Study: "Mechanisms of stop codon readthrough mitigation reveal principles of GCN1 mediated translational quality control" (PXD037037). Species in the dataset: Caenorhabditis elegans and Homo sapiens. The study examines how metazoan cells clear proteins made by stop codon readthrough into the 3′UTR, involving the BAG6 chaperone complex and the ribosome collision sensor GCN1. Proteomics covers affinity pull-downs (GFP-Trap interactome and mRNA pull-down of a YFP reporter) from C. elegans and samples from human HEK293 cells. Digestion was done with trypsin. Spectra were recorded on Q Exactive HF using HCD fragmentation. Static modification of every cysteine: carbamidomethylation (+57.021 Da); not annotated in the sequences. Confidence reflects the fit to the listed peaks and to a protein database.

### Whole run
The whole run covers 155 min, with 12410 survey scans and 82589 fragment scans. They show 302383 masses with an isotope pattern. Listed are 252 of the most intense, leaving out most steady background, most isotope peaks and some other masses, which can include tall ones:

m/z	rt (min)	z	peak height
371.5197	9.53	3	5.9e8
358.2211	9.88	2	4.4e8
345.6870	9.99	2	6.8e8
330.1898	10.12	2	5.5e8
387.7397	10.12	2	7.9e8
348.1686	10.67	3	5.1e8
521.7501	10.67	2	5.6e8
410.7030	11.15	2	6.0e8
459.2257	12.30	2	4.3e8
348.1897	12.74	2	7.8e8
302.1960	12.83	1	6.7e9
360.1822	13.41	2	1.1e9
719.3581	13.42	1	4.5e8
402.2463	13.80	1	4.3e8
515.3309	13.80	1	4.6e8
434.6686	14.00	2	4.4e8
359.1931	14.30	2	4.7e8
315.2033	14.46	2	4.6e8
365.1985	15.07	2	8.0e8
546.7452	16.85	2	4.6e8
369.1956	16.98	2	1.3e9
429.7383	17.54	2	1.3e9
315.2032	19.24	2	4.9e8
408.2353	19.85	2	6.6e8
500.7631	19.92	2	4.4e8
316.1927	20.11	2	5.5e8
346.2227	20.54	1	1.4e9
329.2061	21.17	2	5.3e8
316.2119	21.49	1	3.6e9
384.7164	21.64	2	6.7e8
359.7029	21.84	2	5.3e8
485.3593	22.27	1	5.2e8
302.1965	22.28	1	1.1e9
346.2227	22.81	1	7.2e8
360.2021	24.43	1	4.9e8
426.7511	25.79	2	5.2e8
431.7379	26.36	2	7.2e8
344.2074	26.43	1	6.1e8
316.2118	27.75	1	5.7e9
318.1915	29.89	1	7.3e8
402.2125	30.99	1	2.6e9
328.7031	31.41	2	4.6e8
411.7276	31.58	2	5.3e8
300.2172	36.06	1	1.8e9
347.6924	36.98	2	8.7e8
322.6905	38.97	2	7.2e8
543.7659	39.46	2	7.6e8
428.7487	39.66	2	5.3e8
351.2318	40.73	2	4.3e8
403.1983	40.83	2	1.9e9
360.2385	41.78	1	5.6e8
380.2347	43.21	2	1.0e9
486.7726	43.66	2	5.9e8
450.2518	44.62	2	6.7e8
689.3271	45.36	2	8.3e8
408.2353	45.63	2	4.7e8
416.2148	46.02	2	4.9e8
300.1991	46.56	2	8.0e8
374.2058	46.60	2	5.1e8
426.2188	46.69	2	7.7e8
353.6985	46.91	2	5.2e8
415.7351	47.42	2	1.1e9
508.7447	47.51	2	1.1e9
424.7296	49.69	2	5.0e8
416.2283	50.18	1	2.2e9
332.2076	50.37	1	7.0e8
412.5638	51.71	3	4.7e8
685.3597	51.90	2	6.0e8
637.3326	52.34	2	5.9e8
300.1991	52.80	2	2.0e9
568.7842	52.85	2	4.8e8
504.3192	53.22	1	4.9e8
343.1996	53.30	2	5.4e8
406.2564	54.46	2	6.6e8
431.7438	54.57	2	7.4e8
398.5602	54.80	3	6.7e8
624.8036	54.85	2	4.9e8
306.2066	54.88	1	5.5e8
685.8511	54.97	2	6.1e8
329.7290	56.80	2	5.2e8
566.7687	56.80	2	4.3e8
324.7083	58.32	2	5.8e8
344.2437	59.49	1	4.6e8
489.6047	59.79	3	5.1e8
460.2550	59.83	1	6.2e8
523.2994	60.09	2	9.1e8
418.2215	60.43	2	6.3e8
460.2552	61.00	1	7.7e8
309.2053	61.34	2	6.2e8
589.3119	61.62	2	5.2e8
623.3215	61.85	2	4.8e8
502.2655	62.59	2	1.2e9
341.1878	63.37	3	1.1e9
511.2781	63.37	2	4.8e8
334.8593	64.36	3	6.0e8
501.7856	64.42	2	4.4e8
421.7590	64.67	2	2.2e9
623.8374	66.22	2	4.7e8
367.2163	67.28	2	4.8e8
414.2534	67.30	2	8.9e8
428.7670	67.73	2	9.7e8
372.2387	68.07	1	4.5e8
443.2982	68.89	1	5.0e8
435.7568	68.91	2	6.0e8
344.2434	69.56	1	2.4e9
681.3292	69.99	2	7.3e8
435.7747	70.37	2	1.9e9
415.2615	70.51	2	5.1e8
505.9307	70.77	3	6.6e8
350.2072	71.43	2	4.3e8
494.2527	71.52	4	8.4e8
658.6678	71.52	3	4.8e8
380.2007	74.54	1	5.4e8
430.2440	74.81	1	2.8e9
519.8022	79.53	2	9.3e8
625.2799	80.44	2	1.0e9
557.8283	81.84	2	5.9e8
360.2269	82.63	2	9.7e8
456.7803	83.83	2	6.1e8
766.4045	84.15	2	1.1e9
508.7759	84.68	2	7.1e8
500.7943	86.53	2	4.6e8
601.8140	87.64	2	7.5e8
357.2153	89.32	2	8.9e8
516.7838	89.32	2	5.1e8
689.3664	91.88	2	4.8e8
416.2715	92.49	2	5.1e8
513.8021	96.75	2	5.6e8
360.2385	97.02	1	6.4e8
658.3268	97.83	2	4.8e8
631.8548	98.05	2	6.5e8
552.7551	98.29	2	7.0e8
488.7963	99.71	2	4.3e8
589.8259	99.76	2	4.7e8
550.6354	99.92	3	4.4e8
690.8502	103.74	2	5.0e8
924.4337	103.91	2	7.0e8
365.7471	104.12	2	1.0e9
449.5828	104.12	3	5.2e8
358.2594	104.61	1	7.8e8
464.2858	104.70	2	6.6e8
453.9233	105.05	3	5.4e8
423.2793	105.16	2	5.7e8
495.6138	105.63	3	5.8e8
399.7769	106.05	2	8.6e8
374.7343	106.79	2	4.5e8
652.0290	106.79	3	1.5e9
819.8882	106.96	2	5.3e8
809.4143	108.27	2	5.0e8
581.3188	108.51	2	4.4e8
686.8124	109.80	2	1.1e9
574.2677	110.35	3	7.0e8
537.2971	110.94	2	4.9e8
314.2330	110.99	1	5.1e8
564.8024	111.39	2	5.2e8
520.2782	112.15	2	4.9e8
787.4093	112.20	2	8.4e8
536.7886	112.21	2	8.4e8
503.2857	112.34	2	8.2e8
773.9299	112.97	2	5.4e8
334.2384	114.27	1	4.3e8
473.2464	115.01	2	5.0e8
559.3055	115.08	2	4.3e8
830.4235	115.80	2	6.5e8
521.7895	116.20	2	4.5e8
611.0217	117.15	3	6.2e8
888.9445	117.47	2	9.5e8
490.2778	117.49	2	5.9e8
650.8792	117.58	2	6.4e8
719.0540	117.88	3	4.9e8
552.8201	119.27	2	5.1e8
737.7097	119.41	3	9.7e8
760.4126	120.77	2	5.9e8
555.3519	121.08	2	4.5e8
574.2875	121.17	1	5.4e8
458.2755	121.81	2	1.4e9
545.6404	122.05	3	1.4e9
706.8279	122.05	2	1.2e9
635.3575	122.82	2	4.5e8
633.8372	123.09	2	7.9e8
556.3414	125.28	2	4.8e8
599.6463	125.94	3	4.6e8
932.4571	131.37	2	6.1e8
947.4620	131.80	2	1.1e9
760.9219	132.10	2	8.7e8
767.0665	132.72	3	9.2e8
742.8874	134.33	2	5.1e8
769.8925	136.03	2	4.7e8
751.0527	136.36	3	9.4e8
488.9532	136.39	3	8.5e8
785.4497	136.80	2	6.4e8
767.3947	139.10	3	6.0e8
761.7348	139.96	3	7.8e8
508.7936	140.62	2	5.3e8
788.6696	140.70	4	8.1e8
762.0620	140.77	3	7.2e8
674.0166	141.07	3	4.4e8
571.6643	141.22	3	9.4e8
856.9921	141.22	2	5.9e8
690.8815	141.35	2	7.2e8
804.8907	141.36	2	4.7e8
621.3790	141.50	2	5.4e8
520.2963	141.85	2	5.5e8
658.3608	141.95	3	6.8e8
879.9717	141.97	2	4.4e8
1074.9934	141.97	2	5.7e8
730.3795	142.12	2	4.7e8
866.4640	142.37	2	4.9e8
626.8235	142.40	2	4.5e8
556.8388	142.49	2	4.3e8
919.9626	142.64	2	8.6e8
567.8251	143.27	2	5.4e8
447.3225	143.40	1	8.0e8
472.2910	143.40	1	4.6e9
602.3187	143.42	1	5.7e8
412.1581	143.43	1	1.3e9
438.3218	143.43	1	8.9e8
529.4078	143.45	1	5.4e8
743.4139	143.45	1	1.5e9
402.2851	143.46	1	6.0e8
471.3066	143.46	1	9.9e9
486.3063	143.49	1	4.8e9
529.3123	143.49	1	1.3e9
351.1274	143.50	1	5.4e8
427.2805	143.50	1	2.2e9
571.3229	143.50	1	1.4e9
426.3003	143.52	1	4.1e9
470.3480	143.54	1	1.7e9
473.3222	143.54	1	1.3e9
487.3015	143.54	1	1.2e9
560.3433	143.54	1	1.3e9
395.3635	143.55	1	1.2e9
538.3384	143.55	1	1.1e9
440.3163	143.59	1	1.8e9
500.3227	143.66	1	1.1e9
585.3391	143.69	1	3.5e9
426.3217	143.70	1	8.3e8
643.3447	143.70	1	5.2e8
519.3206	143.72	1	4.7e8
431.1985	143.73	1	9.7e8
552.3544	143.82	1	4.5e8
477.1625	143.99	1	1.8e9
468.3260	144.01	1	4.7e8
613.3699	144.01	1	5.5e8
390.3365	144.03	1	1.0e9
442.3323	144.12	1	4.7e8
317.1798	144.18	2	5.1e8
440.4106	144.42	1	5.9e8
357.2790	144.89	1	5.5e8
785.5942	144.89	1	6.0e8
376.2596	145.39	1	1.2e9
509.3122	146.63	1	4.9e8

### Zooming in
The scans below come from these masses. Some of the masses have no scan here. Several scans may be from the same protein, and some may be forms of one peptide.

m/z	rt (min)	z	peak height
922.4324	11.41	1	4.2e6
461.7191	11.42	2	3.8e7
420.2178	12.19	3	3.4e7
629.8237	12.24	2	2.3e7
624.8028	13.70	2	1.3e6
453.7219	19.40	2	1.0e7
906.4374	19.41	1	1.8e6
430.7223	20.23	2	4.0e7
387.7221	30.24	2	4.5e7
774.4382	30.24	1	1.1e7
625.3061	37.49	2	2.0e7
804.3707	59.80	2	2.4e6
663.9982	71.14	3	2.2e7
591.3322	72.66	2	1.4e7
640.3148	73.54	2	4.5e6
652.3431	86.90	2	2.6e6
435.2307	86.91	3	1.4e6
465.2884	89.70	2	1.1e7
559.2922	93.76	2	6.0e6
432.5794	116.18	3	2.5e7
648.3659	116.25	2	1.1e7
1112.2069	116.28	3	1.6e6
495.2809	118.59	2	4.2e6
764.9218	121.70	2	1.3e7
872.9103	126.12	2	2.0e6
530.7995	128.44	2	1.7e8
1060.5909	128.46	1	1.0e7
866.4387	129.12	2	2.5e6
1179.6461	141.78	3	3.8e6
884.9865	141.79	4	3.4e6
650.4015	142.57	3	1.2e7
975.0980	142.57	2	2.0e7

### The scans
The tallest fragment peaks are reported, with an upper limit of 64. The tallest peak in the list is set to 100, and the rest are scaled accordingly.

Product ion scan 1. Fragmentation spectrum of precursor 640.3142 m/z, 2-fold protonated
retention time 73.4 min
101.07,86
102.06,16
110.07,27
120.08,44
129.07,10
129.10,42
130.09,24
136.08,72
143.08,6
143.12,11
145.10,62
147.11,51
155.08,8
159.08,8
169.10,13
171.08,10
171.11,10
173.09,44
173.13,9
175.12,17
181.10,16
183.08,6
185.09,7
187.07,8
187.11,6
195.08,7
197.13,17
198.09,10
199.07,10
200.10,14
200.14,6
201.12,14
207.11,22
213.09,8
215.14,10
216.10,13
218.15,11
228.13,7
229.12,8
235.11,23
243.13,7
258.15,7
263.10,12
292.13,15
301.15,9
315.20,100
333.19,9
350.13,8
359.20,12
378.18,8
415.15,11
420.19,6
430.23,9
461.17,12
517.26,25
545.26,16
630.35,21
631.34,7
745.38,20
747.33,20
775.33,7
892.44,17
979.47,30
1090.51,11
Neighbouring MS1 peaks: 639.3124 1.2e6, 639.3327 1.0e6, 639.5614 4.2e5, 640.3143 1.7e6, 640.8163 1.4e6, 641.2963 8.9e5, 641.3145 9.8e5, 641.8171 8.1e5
Call: TAQSFDLSDPAK (99%)
Peak identities:
mz,ion
147.11,y1
218.15,y2
315.20,y3
430.23,y4
517.26,y5
630.35,y6
745.38,y7
892.44,y8
979.47,y9
173.09,b2
301.15,b3
129.10,y1-H2O
130.09,y1-NH3
200.14,y2-H2O
201.12,y2-NH3
1090.51,y10-NH3
545.26,y10-H2O++
155.08,b2-H2O
145.10,a2
169.10,internal PA
185.09,internal DP-CO
198.09,internal QS-H2O
200.10,internal AQ
207.11,internal SF-CO
213.09,internal DP
216.10,internal QS
229.12,internal DL
235.11,internal SF
263.10,internal FD
350.13,internal SFD
101.07,imm Q
120.08,imm F

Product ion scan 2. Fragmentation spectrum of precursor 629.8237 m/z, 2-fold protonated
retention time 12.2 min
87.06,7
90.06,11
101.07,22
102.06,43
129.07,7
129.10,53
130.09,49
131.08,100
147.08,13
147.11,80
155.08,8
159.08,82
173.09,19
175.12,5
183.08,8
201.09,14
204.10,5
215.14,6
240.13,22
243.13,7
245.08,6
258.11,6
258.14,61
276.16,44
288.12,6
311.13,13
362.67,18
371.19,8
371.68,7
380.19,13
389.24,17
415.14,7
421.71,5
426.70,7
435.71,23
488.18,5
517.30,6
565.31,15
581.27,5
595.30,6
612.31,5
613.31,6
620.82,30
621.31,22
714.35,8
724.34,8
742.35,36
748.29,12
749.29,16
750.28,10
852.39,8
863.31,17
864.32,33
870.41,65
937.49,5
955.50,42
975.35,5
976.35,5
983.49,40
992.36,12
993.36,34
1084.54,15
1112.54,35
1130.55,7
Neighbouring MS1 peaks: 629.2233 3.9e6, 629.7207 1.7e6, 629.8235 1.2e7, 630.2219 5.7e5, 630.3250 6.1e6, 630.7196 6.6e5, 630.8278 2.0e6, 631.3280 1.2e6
Call: EAQRQEQIEK (99%)
Peak identities:
mz,ion
147.11,y1
276.16,y2
389.24,y3
517.30,y4
565.31,y9++
201.09,b2
613.31,b5
742.35,b6
371.68,b6++
870.41,b7
435.71,b7++
983.49,b8
1112.54,b9
129.10,y1-H2O
130.09,y1-NH3
258.14,y2-H2O
183.08,b2-H2O
311.13,b3-H2O
595.30,b5-H2O
724.34,b6-H2O
362.67,b6-H2O++
852.39,b7-H2O
426.70,b7-H2O++
102.06,a1
173.09,a2
714.35,a6
955.50,a8
1084.54,a9
620.82,p-H2O++
621.31,p-NH3++
215.14,internal IE-CO
243.13,internal IE
101.07,imm Q

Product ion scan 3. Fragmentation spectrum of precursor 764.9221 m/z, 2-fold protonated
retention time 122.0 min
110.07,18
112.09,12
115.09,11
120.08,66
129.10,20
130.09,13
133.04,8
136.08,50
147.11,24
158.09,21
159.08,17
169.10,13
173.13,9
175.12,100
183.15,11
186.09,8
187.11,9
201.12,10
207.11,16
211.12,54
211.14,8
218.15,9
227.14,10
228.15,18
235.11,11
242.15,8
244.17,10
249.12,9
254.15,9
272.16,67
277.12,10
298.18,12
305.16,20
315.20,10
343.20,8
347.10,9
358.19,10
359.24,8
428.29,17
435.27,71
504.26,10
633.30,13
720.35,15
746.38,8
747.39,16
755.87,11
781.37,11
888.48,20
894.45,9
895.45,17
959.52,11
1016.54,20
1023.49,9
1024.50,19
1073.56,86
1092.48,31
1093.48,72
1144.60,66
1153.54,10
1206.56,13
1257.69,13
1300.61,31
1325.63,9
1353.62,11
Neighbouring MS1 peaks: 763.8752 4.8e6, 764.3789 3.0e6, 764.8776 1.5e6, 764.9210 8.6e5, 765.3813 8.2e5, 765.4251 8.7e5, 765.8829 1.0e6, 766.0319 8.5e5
Call: TGLLAGGASAEIELAR (99%)
Peak identities:
mz,ion
175.12,y1
359.24,y3
888.48,y8
959.52,y9
1016.54,y10
1073.56,y11
1144.60,y12
1257.69,y13
159.08,b2
272.16,b3
158.09,y1-NH3
228.15,y2-H2O
254.15,b3-H2O
244.17,a3
186.09,internal AGG
242.15,internal LAG
112.09,imm R-NH3

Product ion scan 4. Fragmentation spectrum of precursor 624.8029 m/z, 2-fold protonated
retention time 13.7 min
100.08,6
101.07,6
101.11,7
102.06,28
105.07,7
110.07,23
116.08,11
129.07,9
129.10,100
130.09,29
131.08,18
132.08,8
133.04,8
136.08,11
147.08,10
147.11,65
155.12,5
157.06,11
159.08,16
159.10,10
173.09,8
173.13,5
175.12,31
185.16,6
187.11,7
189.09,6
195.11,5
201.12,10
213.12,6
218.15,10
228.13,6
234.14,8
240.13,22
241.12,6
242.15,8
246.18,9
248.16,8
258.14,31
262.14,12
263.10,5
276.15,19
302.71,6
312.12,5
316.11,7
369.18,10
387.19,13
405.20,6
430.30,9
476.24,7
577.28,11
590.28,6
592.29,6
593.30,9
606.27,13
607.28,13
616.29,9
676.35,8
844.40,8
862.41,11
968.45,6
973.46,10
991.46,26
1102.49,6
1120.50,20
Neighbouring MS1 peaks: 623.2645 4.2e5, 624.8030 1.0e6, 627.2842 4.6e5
Call: KEEGEVTAEEK (99%)
Peak identities:
mz,ion
147.11,y1
276.15,y2
405.20,y3
476.24,y4
577.28,y5
676.35,y6
862.41,y8
991.46,y9
1120.50,y10
258.14,b2
387.19,b3
844.40,b8
973.46,b9
1102.49,b10
129.10,y1-H2O
130.09,y1-NH3
240.13,b2-H2O
241.12,b2-NH3
369.18,b3-H2O
101.11,a1
616.29,p-NH3++
316.11,internal EEG
102.06,imm E

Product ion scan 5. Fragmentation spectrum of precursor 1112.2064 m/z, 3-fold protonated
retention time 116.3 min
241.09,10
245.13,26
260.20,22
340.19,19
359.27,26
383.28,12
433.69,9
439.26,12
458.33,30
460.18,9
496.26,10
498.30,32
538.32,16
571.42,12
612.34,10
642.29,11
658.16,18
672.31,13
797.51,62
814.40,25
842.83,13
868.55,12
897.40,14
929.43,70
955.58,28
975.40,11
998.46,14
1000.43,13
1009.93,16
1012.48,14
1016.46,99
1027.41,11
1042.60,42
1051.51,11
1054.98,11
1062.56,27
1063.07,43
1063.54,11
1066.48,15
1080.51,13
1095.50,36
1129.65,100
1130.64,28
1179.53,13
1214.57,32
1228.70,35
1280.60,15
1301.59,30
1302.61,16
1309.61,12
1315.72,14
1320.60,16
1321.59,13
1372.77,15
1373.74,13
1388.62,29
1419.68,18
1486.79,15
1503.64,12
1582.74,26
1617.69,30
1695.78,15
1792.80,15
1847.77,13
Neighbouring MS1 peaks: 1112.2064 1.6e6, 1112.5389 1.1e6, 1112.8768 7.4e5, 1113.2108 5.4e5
Call: RLLDNSDDSPTSSNDTENGSVSSSAPEIVVIK selected as M+1 (99%)
Peak identities:
mz,ion
260.20,y2
359.27,y3
458.33,y4
571.42,y5
797.51,y7
868.55,y8
955.58,y9
1042.60,y10
1129.65,y11
1228.70,y12
1372.77,y14
1486.79,y15
383.28,b3
498.30,b4
612.34,b5
814.40,b7
929.43,b8
1016.46,b9
1214.57,b11
1301.59,b12
1388.62,b13
1617.69,b15
1847.77,b17
1009.93,b19++
1051.51,y21-H2O++
1309.61,y26-NH3++
998.46,b9-H2O
1095.50,b10-H2O
642.29,b12-H2O++
340.19,internal PEI
439.26,internal PEIV
538.32,internal PEIVV

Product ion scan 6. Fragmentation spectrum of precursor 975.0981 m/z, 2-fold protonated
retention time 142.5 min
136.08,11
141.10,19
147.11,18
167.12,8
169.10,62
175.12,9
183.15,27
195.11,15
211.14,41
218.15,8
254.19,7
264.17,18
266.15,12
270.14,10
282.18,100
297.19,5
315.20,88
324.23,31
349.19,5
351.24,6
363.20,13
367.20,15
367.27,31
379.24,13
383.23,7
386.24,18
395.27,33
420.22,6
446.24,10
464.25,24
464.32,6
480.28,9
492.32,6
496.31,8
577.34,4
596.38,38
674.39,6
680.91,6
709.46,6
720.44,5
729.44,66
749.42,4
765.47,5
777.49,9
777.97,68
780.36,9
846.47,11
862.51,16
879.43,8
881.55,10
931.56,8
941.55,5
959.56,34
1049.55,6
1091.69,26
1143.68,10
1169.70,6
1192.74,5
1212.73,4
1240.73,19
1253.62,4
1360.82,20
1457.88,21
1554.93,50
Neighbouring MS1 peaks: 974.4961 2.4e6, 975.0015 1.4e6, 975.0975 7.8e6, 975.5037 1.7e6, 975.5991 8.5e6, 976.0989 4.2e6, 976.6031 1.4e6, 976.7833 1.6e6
Call: APLLPPPATPITALPLAPAK (99%)
Peak identities:
mz,ion
147.11,y1
218.15,y2
315.20,y3
386.24,y4
596.38,y6
709.46,y7
881.55,y9
1091.69,y11
1192.74,y12
1360.82,y14
680.91,y14++
1457.88,y15
729.44,y15++
1554.93,y16
777.97,y16++
169.10,b2
282.18,b3
395.27,b4
492.32,b5
1169.70,b12
1240.73,b13
297.19,y3-H2O
720.44,y15-H2O++
264.17,b3-H2O
141.10,a2
254.19,a3
367.27,a4
464.32,a5
1212.73,a13
167.12,internal PP-CO
183.15,internal PL-CO
195.11,internal PP
211.14,internal PL
266.15,internal PPA
270.14,internal PAT
324.23,internal PLL
363.20,internal PPPA
367.20,internal PPAT
379.24,internal PLAP
383.23,internal ATPI
464.25,internal PPPAT
480.28,internal PATPI
496.31,internal PITAL
577.34,internal PPATPI

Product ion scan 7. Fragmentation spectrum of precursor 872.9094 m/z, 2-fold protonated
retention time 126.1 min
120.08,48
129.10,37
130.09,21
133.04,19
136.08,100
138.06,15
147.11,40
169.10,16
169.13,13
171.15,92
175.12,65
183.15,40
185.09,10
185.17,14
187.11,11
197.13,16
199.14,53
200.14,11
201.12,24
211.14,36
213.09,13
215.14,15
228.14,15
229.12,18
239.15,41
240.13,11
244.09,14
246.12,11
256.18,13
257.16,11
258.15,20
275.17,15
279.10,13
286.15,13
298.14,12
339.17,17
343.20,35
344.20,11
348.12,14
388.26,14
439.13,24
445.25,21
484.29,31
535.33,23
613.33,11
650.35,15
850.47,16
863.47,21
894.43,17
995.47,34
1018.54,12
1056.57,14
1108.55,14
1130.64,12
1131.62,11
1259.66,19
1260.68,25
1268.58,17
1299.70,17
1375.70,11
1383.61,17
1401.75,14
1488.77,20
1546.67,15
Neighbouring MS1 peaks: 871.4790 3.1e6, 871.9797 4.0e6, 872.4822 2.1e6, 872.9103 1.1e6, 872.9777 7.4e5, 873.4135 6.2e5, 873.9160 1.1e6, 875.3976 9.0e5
Call: VVYDCLTDEDFLQK (99%)
Peak identities:
mz,ion
147.11,y1
275.17,y2
388.26,y3
535.33,y4
650.35,y5
894.43,y7
995.47,y8
1108.55,y9
1268.58,y10
1383.61,y11
1546.67,y12
199.14,b2
129.10,y1-H2O
130.09,y1-NH3
257.16,y2-H2O
258.15,y2-NH3
344.20,b3-H2O
171.15,a2
439.13,internal YDC
120.08,imm F
133.04,imm C(cam)
136.08,imm Y

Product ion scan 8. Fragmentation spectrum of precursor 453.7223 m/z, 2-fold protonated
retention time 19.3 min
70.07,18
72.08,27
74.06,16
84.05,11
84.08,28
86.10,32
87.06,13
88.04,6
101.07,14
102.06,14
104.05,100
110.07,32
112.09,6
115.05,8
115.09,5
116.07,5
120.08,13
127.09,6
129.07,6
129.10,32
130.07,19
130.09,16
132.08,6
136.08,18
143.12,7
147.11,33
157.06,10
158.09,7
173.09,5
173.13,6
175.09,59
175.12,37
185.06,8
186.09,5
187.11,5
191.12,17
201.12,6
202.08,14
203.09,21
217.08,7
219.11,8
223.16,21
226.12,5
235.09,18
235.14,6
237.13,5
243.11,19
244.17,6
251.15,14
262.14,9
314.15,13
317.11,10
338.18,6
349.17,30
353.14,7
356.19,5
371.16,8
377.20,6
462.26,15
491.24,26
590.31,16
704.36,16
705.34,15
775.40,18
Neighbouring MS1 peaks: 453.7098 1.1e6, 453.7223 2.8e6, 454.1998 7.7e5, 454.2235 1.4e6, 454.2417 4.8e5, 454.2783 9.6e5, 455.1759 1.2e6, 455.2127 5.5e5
Call: MANQISDK (99%)
Peak identities:
mz,ion
147.11,y1
262.14,y2
349.17,y3
462.26,y4
590.31,y5
704.36,y6
775.40,y7
203.09,b2
129.10,y1-H2O
130.09,y1-NH3
175.09,a2
314.15,internal ANQ
356.19,internal NQI
84.05,imm Q-NH3
84.08,imm K-NH3
86.10,imm L/I
87.06,imm N
88.04,imm D
101.07,imm Q
104.05,imm M

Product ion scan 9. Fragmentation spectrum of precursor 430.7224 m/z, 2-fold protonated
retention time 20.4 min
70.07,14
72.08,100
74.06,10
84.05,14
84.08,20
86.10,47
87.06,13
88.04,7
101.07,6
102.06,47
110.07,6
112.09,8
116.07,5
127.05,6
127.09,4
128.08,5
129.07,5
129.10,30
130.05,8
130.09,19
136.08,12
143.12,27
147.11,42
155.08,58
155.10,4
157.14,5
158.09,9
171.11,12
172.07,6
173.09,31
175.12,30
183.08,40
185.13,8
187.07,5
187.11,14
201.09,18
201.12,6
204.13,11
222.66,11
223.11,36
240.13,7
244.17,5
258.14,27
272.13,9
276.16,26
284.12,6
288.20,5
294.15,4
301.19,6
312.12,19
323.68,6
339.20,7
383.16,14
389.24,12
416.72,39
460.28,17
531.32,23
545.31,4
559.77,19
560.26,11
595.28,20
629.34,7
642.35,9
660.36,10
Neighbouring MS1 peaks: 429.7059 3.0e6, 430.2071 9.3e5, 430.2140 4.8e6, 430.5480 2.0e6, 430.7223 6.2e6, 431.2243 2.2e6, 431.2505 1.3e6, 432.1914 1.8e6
Call: EAEAAIEK (98%)
Peak identities:
mz,ion
147.11,y1
276.16,y2
389.24,y3
460.28,y4
531.32,y5
660.36,y6
201.09,b2
129.10,y1-H2O
130.09,y1-NH3
258.14,y2-H2O
642.35,y6-H2O
183.08,b2-H2O
312.12,b3-H2O
383.16,b4-H2O
102.06,a1
173.09,a2
272.13,internal AEA
84.05,imm E-H2O
84.08,imm K-NH3
86.10,imm L/I

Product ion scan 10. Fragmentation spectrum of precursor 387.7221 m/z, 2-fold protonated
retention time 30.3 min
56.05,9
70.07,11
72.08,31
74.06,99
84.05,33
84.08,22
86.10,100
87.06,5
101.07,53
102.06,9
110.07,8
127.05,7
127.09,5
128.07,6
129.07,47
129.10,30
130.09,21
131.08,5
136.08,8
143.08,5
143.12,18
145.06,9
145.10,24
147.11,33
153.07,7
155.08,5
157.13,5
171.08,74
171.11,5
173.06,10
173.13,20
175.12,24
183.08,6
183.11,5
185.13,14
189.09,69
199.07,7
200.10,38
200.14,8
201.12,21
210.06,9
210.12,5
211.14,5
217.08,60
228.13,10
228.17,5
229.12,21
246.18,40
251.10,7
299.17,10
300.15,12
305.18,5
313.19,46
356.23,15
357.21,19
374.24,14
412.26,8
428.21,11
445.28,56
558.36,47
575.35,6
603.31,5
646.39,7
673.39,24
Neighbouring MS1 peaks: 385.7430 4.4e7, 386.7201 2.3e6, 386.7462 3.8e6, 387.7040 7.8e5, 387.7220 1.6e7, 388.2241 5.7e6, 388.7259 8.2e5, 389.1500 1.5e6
Call: TDLAQVK (99%)
Peak identities:
mz,ion
147.11,y1
246.18,y2
374.24,y3
445.28,y4
558.36,y5
673.39,y6
217.08,b2
129.10,y1-H2O
130.09,y1-NH3
228.17,y2-H2O
356.23,y3-H2O
357.21,y3-NH3
199.07,b2-H2O
74.06,a1
189.09,a2
157.13,internal LA-CO
185.13,internal LA
200.10,internal AQ
200.14,internal QV-CO
201.12,internal DL-CO
228.13,internal QV
229.12,internal DL
299.17,internal AQV
300.15,internal DLA
313.19,internal LAQ
412.26,internal LAQV
428.21,internal DLAQ
72.08,imm V
84.05,imm Q-NH3
84.08,imm K-NH3
86.10,imm L/I
101.07,imm Q

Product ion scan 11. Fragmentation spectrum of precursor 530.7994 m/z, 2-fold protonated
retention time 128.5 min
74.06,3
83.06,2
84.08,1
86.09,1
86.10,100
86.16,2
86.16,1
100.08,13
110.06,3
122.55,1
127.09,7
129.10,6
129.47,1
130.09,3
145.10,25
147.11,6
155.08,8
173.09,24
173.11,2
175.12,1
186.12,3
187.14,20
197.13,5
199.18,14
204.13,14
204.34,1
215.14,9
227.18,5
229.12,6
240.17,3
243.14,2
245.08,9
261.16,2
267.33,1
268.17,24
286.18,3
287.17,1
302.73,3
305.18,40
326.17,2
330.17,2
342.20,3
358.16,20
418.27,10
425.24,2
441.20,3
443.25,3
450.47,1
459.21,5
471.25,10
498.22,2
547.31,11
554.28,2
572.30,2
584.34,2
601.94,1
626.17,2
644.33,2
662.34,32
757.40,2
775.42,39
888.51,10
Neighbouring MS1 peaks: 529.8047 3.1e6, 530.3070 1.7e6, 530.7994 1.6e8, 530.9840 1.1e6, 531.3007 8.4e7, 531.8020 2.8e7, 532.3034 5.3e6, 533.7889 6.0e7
Call: ATILDEITGK (99%)
Peak identities:
mz,ion
147.11,y1
204.13,y2
305.18,y3
418.27,y4
547.31,y5
662.34,y6
775.42,y7
888.51,y8
173.09,b2
286.18,b3
129.10,y1-H2O
130.09,y1-NH3
186.12,y2-H2O
287.17,y3-H2O
644.33,y6-H2O
757.40,y7-H2O
155.08,b2-H2O
268.17,b3-H2O
145.10,a2
187.14,internal TI-CO
197.13,internal TI-H2O
199.18,internal IL-CO
215.14,internal TI
227.18,internal IL
229.12,internal LD
243.14,internal EI
245.08,internal DE
342.20,internal ILD
358.16,internal LDE
443.25,internal TILD
459.21,internal DEIT
471.25,internal ILDE
74.06,imm T
84.08,imm K-NH3
86.10,imm L/I

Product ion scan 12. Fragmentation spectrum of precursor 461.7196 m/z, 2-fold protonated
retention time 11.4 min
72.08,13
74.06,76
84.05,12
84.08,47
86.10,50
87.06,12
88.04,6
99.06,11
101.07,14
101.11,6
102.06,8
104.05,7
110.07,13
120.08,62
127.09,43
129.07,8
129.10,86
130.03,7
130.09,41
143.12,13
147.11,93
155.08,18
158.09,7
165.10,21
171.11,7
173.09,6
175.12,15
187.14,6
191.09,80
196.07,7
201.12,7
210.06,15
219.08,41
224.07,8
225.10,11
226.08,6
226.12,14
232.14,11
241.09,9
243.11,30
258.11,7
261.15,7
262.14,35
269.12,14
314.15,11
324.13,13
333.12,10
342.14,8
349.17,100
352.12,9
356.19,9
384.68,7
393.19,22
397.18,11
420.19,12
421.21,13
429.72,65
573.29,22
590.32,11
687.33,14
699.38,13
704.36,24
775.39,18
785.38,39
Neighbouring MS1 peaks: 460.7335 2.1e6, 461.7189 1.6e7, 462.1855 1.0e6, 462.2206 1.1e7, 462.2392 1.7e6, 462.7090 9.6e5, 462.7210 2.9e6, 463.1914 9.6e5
Against scan 8, this peptide measures about 15.99 Da heavier. The peaks in common include scan 8's y1, y2, y3, y5, y6 and y7. Shifted by that mass: scan 8's b2 to 219.08.
Call: M[+15.9949]ANQISDK (99%)
Peak identities:
mz,ion
147.11,y1
262.14,y2
349.17,y3
590.32,y5
704.36,y6
775.39,y7
219.08,b2
333.12,b3
129.10,y1-H2O
130.09,y1-NH3
573.29,y5-NH3
687.33,y6-NH3
155.08,b2-CH4SO
269.12,b3-CH4SO
191.09,a2
429.72,p-CH4SO++
314.15,internal ANQ
356.19,internal NQI
84.05,imm Q-NH3
84.08,imm K-NH3
86.10,imm L/I
87.06,imm N
88.04,imm D
101.07,imm Q
101.11,imm K
104.05,imm M

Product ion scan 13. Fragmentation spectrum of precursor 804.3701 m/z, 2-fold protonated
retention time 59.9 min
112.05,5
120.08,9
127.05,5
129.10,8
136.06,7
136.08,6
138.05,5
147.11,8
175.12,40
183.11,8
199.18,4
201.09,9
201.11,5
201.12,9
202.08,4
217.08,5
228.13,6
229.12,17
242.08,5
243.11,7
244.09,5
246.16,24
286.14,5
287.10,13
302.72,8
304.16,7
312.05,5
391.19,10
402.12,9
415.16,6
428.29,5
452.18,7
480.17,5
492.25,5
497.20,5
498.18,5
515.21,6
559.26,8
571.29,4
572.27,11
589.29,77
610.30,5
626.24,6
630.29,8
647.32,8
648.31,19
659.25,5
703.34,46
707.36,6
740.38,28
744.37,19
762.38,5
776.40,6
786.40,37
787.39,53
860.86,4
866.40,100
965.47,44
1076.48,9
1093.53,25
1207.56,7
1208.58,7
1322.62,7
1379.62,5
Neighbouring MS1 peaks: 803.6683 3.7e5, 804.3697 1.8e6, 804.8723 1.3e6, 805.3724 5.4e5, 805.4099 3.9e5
Call: LDGN[+0.9840]NQVYNPTSER (90%); LDGNN[+0.9840]QVYNPTSER (5%)
The site of the modification is ambiguous.
Peak identities for the first candidate:
mz,ion
175.12,y1
304.16,y2
391.19,y3
492.25,y4
589.29,y5
703.34,y6
866.40,y7
965.47,y8
1093.53,y9
1207.56,y10
1379.62,y12
229.12,b2
286.14,b3
515.21,b5
571.29,y5-H2O
572.27,y5-NH3
497.20,b5-H2O
498.18,b5-NH3
626.24,b6-NH3
201.12,a2
217.08,internal SE
228.13,internal QV
243.11,internal NQ
287.10,internal GN[+0.9840]N
402.12,internal DGN[+0.9840]N
415.16,internal GN[+0.9840]NQ
136.08,imm Y

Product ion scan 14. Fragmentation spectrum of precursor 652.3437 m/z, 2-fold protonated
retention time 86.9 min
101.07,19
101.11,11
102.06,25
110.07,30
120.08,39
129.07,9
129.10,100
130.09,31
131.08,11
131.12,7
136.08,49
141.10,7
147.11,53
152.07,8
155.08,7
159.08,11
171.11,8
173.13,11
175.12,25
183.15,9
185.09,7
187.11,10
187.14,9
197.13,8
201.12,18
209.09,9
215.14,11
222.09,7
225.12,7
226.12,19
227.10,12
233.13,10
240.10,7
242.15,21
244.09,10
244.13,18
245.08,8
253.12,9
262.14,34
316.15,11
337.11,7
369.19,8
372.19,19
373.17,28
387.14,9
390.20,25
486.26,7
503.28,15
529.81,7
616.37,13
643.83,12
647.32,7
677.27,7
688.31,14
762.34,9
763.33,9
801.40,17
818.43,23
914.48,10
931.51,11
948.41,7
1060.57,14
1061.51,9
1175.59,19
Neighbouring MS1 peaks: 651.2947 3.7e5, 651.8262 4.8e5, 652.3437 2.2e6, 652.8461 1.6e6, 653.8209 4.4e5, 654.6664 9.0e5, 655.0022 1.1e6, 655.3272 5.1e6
Call: KDELSDLIQDK (99%)
Peak identities:
mz,ion
147.11,y1
262.14,y2
390.20,y3
503.28,y4
616.37,y5
818.43,y7
931.51,y8
1060.57,y9
1175.59,y10
244.13,b2
373.17,b3
486.26,b4
688.31,b6
801.40,b7
914.48,b8
129.10,y1-H2O
130.09,y1-NH3
372.19,y3-H2O
226.12,b2-H2O
227.10,b2-NH3
101.11,a1
643.83,p-NH3++
316.15,internal LSD
101.07,imm Q
102.06,imm E

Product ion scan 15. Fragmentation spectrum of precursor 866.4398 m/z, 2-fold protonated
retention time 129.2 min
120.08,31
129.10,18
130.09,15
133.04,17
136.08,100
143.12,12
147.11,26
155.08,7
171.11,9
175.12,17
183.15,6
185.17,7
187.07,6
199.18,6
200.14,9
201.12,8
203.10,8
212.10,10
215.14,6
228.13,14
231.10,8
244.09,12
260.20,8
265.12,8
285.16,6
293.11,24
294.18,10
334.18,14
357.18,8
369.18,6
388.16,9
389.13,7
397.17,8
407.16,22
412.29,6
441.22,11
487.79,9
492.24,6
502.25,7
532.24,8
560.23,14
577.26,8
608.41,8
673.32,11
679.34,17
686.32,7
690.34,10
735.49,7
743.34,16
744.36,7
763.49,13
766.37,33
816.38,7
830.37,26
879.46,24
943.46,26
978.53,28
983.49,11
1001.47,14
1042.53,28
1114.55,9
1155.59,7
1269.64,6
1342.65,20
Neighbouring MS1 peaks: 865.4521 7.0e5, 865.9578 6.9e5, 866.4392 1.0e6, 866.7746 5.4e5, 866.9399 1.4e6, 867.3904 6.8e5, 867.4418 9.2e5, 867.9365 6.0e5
Call: GLYENIVLSGGSTM[+15.9949]FK (99%)
Peak identities:
mz,ion
147.11,y1
294.18,y2
441.22,y3
686.32,y6
743.34,y7
830.37,y8
943.46,y9
1042.53,y10
1269.64,y12
171.11,b2
334.18,b3
577.26,b5
690.34,b6
129.10,y1-H2O
130.09,y1-NH3
679.34,y7-CH4SO
766.37,y8-CH4SO
879.46,y9-CH4SO
978.53,y10-CH4SO
560.23,b5-NH3
673.32,b6-NH3
143.12,a2
200.14,internal NI-CO
201.12,internal LS
228.13,internal NI
244.09,internal EN
265.12,internal YE-CO
293.11,internal YE
357.18,internal ENI
407.16,internal YEN
120.08,imm F
136.08,imm Y

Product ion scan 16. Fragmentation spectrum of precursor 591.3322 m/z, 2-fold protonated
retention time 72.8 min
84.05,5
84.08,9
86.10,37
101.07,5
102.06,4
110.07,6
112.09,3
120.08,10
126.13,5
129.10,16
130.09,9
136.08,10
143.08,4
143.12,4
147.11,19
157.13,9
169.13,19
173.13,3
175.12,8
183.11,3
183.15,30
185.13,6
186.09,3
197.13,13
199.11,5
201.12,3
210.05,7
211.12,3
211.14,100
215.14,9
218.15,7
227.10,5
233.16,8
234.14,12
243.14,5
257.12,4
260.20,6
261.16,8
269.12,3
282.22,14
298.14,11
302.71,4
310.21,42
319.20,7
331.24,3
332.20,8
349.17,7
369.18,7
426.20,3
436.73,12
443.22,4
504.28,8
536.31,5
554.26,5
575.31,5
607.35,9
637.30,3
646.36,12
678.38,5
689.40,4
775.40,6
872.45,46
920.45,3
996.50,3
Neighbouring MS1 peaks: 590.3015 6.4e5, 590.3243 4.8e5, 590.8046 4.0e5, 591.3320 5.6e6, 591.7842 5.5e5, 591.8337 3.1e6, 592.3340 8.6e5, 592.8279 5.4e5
Call: unassigned

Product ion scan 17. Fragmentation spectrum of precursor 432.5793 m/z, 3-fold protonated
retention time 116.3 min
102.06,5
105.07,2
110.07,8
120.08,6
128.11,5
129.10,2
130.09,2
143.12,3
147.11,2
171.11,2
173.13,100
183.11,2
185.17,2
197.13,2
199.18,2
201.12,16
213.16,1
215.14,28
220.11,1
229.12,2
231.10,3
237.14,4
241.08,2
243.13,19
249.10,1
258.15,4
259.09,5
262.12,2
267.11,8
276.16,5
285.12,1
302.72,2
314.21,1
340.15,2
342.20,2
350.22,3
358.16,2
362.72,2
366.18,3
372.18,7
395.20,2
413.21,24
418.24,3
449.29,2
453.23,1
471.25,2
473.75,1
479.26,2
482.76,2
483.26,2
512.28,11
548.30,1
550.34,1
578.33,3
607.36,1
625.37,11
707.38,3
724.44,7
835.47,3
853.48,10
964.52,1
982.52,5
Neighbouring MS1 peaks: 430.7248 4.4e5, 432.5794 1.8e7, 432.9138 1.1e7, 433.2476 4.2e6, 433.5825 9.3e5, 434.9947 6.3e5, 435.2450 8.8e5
Call: SILEEVLVHEK (99%)
Peak identities:
mz,ion
147.11,y1
276.16,y2
413.21,y3
512.28,y4
625.37,y5
724.44,y6
362.72,y6++
853.48,y7
982.52,y8
548.30,y9++
201.12,b2
314.21,b3
129.10,y1-H2O
130.09,y1-NH3
258.15,y2-H2O
395.20,y3-H2O
607.36,y5-H2O
835.47,y7-H2O
418.24,y7-H2O++
964.52,y8-H2O
482.76,y8-H2O++
183.11,b2-H2O
173.13,a2
185.17,internal VL-CO
213.16,internal VL
215.14,internal LE-CO
229.12,internal EV
231.10,internal EE-CO
237.14,internal VH
241.08,internal EE-H2O
243.13,internal LE
249.10,internal HE-H2O
259.09,internal EE
267.11,internal HE
340.15,internal EEV-H2O
342.20,internal EVL
350.22,internal LVH
358.16,internal EEV
366.18,internal VHE
372.18,internal LEE
449.29,internal VLVH
471.25,internal LEEV
479.26,internal LVHE
102.06,imm E
110.07,imm H

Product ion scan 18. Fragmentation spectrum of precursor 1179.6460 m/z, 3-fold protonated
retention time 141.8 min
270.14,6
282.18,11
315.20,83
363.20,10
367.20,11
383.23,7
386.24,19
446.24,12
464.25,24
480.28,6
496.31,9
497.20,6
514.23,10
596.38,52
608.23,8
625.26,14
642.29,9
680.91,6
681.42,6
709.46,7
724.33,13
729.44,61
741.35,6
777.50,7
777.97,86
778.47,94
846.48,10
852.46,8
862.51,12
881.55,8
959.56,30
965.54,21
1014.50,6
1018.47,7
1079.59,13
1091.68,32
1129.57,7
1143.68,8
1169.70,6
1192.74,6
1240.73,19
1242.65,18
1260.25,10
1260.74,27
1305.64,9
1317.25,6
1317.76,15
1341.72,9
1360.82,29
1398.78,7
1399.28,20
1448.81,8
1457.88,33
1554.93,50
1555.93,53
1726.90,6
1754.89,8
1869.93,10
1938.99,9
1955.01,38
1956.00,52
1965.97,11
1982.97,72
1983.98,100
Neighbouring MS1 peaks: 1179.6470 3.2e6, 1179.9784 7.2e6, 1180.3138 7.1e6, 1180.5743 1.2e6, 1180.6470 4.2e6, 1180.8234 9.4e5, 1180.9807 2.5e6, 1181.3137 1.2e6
Against scan 6, the neutral mass is about 1587.73 Da heavier. Recurring here: scan 6's y11, y12, y14, y14++, y15, y15++, y16 and y16++. Shifted by that mass: scan 6's b3 to 1869.93 (b17 here), b4 to 1982.97 (b18 here).
Call: LDGNNQVYNPTSERAPLLPPPATPITALPLAPAK (90%)
Peak identities:
mz,ion
315.20,y3
386.24,y4
596.38,y6
709.46,y7
881.55,y9
1091.68,y11
1192.74,y12
1360.82,y14
680.91,y14++
1457.88,y15
729.44,y15++
1554.93,y16
777.97,y16++
1260.25,y25++
1317.25,y26++
1398.78,y27++
514.23,b5
642.29,b6
741.35,b7
1018.47,b9
1869.93,b17
1982.97,b18
497.20,b5-NH3
625.26,b6-NH3
724.33,b7-NH3
1965.97,b18-NH3
1955.01,a18
270.14,internal PAT
282.18,internal APL
363.20,internal PPPA
367.20,internal PPAT
383.23,internal ATPI
464.25,internal PPPAT
480.28,internal PATPI
496.31,internal PITAL
681.42,y14++ M+1
778.47,y16++ M+1
1260.74,y25++ M+1
1317.76,y26++ M+1
1399.28,y27++ M+1
1555.93,y16 M+1
1956.00,a18 M+1
1983.98,b18 M+1

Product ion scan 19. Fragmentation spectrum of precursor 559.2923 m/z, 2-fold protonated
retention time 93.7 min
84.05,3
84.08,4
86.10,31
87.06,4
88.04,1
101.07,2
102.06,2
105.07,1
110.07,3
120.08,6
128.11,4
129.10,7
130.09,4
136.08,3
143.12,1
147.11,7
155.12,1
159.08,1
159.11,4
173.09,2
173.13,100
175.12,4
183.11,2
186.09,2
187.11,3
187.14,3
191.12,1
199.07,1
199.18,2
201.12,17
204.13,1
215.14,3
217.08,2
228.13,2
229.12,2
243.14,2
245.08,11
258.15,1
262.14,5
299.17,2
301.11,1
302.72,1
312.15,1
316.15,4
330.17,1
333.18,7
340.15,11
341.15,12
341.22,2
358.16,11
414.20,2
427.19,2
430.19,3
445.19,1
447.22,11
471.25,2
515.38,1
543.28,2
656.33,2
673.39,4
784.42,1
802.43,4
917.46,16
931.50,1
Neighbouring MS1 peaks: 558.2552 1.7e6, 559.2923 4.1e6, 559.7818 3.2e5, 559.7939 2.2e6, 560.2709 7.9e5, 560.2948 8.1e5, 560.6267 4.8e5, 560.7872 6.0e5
Call: SIDELLNADK (99%)
Peak identities:
mz,ion
147.11,y1
262.14,y2
333.18,y3
447.22,y4
673.39,y6
802.43,y7
917.46,y8
201.12,b2
316.15,b3
445.19,b4
129.10,y1-H2O
130.09,y1-NH3
430.19,y4-NH3
543.28,y5-NH3
784.42,y7-H2O
183.11,b2-H2O
427.19,b4-H2O
173.13,a2
186.09,internal NA
215.14,internal EL-CO
217.08,internal DE-CO
228.13,internal LN
229.12,internal ID
243.14,internal EL
245.08,internal DE
299.17,internal LNA
301.11,internal NAD
340.15,internal IDE-H2O
341.22,internal LLN
358.16,internal IDE
414.20,internal LNAD
471.25,internal IDEL
84.05,imm E-H2O
84.08,imm K-NH3
86.10,imm L/I
87.06,imm N
88.04,imm D
102.06,imm E

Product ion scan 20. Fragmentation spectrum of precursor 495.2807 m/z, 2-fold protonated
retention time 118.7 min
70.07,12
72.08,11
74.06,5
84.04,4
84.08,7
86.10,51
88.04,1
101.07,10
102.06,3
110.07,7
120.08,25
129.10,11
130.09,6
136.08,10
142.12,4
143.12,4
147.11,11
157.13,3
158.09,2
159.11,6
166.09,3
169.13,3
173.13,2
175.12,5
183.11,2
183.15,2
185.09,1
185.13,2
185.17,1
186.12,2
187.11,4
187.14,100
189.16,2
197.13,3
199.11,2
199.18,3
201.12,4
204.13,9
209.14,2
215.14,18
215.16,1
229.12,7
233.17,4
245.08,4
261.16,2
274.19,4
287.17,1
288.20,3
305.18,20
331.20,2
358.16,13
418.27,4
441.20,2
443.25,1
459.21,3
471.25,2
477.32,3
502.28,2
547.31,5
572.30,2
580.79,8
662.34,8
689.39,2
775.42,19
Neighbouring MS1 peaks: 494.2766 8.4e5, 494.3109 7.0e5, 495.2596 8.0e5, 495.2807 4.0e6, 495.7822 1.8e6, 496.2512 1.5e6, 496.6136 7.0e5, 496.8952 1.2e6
Against scan 11, the neutral mass is about 71.04 Da lighter. Shared peaks include scan 11's y1, y2, y3, y4, y5, y6 and y7. Shifted by that mass: scan 11's b3 to 215.14 (b2 here).
Call: TILDEITGK (99%)
Peak identities:
mz,ion
147.11,y1
204.13,y2
305.18,y3
418.27,y4
547.31,y5
662.34,y6
775.42,y7
215.14,b2
443.25,b4
572.30,b5
129.10,y1-H2O
130.09,y1-NH3
186.12,y2-H2O
187.11,y2-NH3
287.17,y3-H2O
201.12,y4-NH3++
197.13,b2-H2O
74.06,a1
187.14,a2
229.12,internal LD
245.08,internal DE
358.16,internal LDE
459.21,internal DEIT
471.25,internal ILDE
84.04,imm E-H2O
84.08,imm K-NH3
86.10,imm L/I
88.04,imm D
102.06,imm E

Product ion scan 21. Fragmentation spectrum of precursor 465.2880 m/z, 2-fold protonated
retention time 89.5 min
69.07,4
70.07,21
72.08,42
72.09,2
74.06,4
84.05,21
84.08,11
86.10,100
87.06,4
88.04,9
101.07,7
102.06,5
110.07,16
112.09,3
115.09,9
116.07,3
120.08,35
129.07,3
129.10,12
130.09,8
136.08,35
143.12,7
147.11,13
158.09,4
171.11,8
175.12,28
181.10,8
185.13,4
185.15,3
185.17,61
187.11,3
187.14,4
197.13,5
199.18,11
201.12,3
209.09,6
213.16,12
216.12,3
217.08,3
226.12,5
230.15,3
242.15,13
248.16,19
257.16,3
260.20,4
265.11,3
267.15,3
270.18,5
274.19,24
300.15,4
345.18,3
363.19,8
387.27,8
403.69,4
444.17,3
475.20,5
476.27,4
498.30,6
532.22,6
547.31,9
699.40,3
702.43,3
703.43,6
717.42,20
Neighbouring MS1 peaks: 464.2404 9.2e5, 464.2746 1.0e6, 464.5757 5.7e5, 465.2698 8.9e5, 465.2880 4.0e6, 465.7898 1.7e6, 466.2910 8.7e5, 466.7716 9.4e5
Call: VIGIALDTK (99%)
Peak identities:
mz,ion
147.11,y1
248.16,y2
363.19,y3
476.27,y4
547.31,y5
717.42,y7
213.16,b2
270.18,b3
129.10,y1-H2O
130.09,y1-NH3
230.15,y2-H2O
345.18,y3-H2O
699.40,y7-H2O
185.17,a2
143.12,internal IG-CO
171.11,internal IG
185.13,internal IA
217.08,internal DT
242.15,internal GIA
300.15,internal ALD
72.08,imm V
74.06,imm T
84.08,imm K-NH3
86.10,imm L/I
88.04,imm D

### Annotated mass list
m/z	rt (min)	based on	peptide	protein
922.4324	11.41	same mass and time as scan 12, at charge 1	M[+15.9949]ANQISDK	lro-1
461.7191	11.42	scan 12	M[+15.9949]ANQISDK	lro-1
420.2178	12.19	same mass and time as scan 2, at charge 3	EAQRQEQIEK	lro-1
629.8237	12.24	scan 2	EAQRQEQIEK	lro-1
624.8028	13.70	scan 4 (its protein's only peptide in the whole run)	KEEGEVTAEEK	taf-1 (rests on one peptide)
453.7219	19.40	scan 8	MANQISDK	lro-1
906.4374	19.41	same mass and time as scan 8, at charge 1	MANQISDK	lro-1
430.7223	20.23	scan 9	EAEAAIEK	lro-1
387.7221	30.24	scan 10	TDLAQVK	lro-1
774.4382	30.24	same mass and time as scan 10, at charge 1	TDLAQVK	lro-1
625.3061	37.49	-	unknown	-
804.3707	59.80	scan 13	LDGN[+0.9840]NQVYNPTSER (site uncertain)	lro-1
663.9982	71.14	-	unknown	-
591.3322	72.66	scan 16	unknown	-
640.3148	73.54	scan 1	TAQSFDLSDPAK	rhi-1
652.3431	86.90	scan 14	KDELSDLIQDK	lro-1
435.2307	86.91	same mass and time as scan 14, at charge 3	KDELSDLIQDK	lro-1
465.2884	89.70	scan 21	VIGIALDTK	pyk-1
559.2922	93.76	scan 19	SIDELLNADK	rhi-1
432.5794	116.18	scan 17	SILEEVLVHEK	Mitochondrial import inner membrane translocase subunit Tim21 (Q9TXR7)
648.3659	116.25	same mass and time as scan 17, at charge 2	SILEEVLVHEK	Mitochondrial import inner membrane translocase subunit Tim21 (Q9TXR7)
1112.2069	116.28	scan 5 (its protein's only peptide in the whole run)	RLLDNSDDSPTSSNDTENGSVSSSAPEIVVIK selected as M+1	C47D12.5 (rests on one peptide)
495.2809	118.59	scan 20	TILDEITGK	lro-1
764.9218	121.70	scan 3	TGLLAGGASAEIELAR	pyk-1
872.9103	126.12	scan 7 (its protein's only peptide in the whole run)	VVYDCLTDEDFLQK	Thioredoxin domain-containing protein (O45017) (rests on one peptide)
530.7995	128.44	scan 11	ATILDEITGK	lro-1
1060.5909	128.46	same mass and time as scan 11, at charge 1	ATILDEITGK	lro-1
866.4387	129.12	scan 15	GLYENIVLSGGSTM[+15.9949]FK	arx-1
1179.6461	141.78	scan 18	LDGNNQVYNPTSERAPLLPPPATPITALPLAPAK	lro-1
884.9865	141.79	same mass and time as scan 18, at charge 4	LDGNNQVYNPTSERAPLLPPPATPITALPLAPAK	lro-1
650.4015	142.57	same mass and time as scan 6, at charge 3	APLLPPPATPITALPLAPAK	lro-1
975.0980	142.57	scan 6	APLLPPPATPITALPLAPAK	lro-1

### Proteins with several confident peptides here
- Scans 1 and 19: 2 peptides of Probable rho GDP-dissociation inhibitor (rhi-1, Q20496). These scans cover residues 23-32 and 73-84 of its 191 residues.
- Scans 2, 6, 8, 9, 10, 11, 12, 13, 14, 18 and 20: 10 peptides of Lysosome-Related Organelle protein (lro-1, L8E833). These scans cover residues 97-104, 153-162, 201-207, 264-282, 321-330 and 368-401 of its 406 residues.
- Scans 3 and 21: 2 peptides of Pyruvate kinase (pyk-1, B7WNA0). These scans cover residues 489-497 and 503-518 of its 913 residues.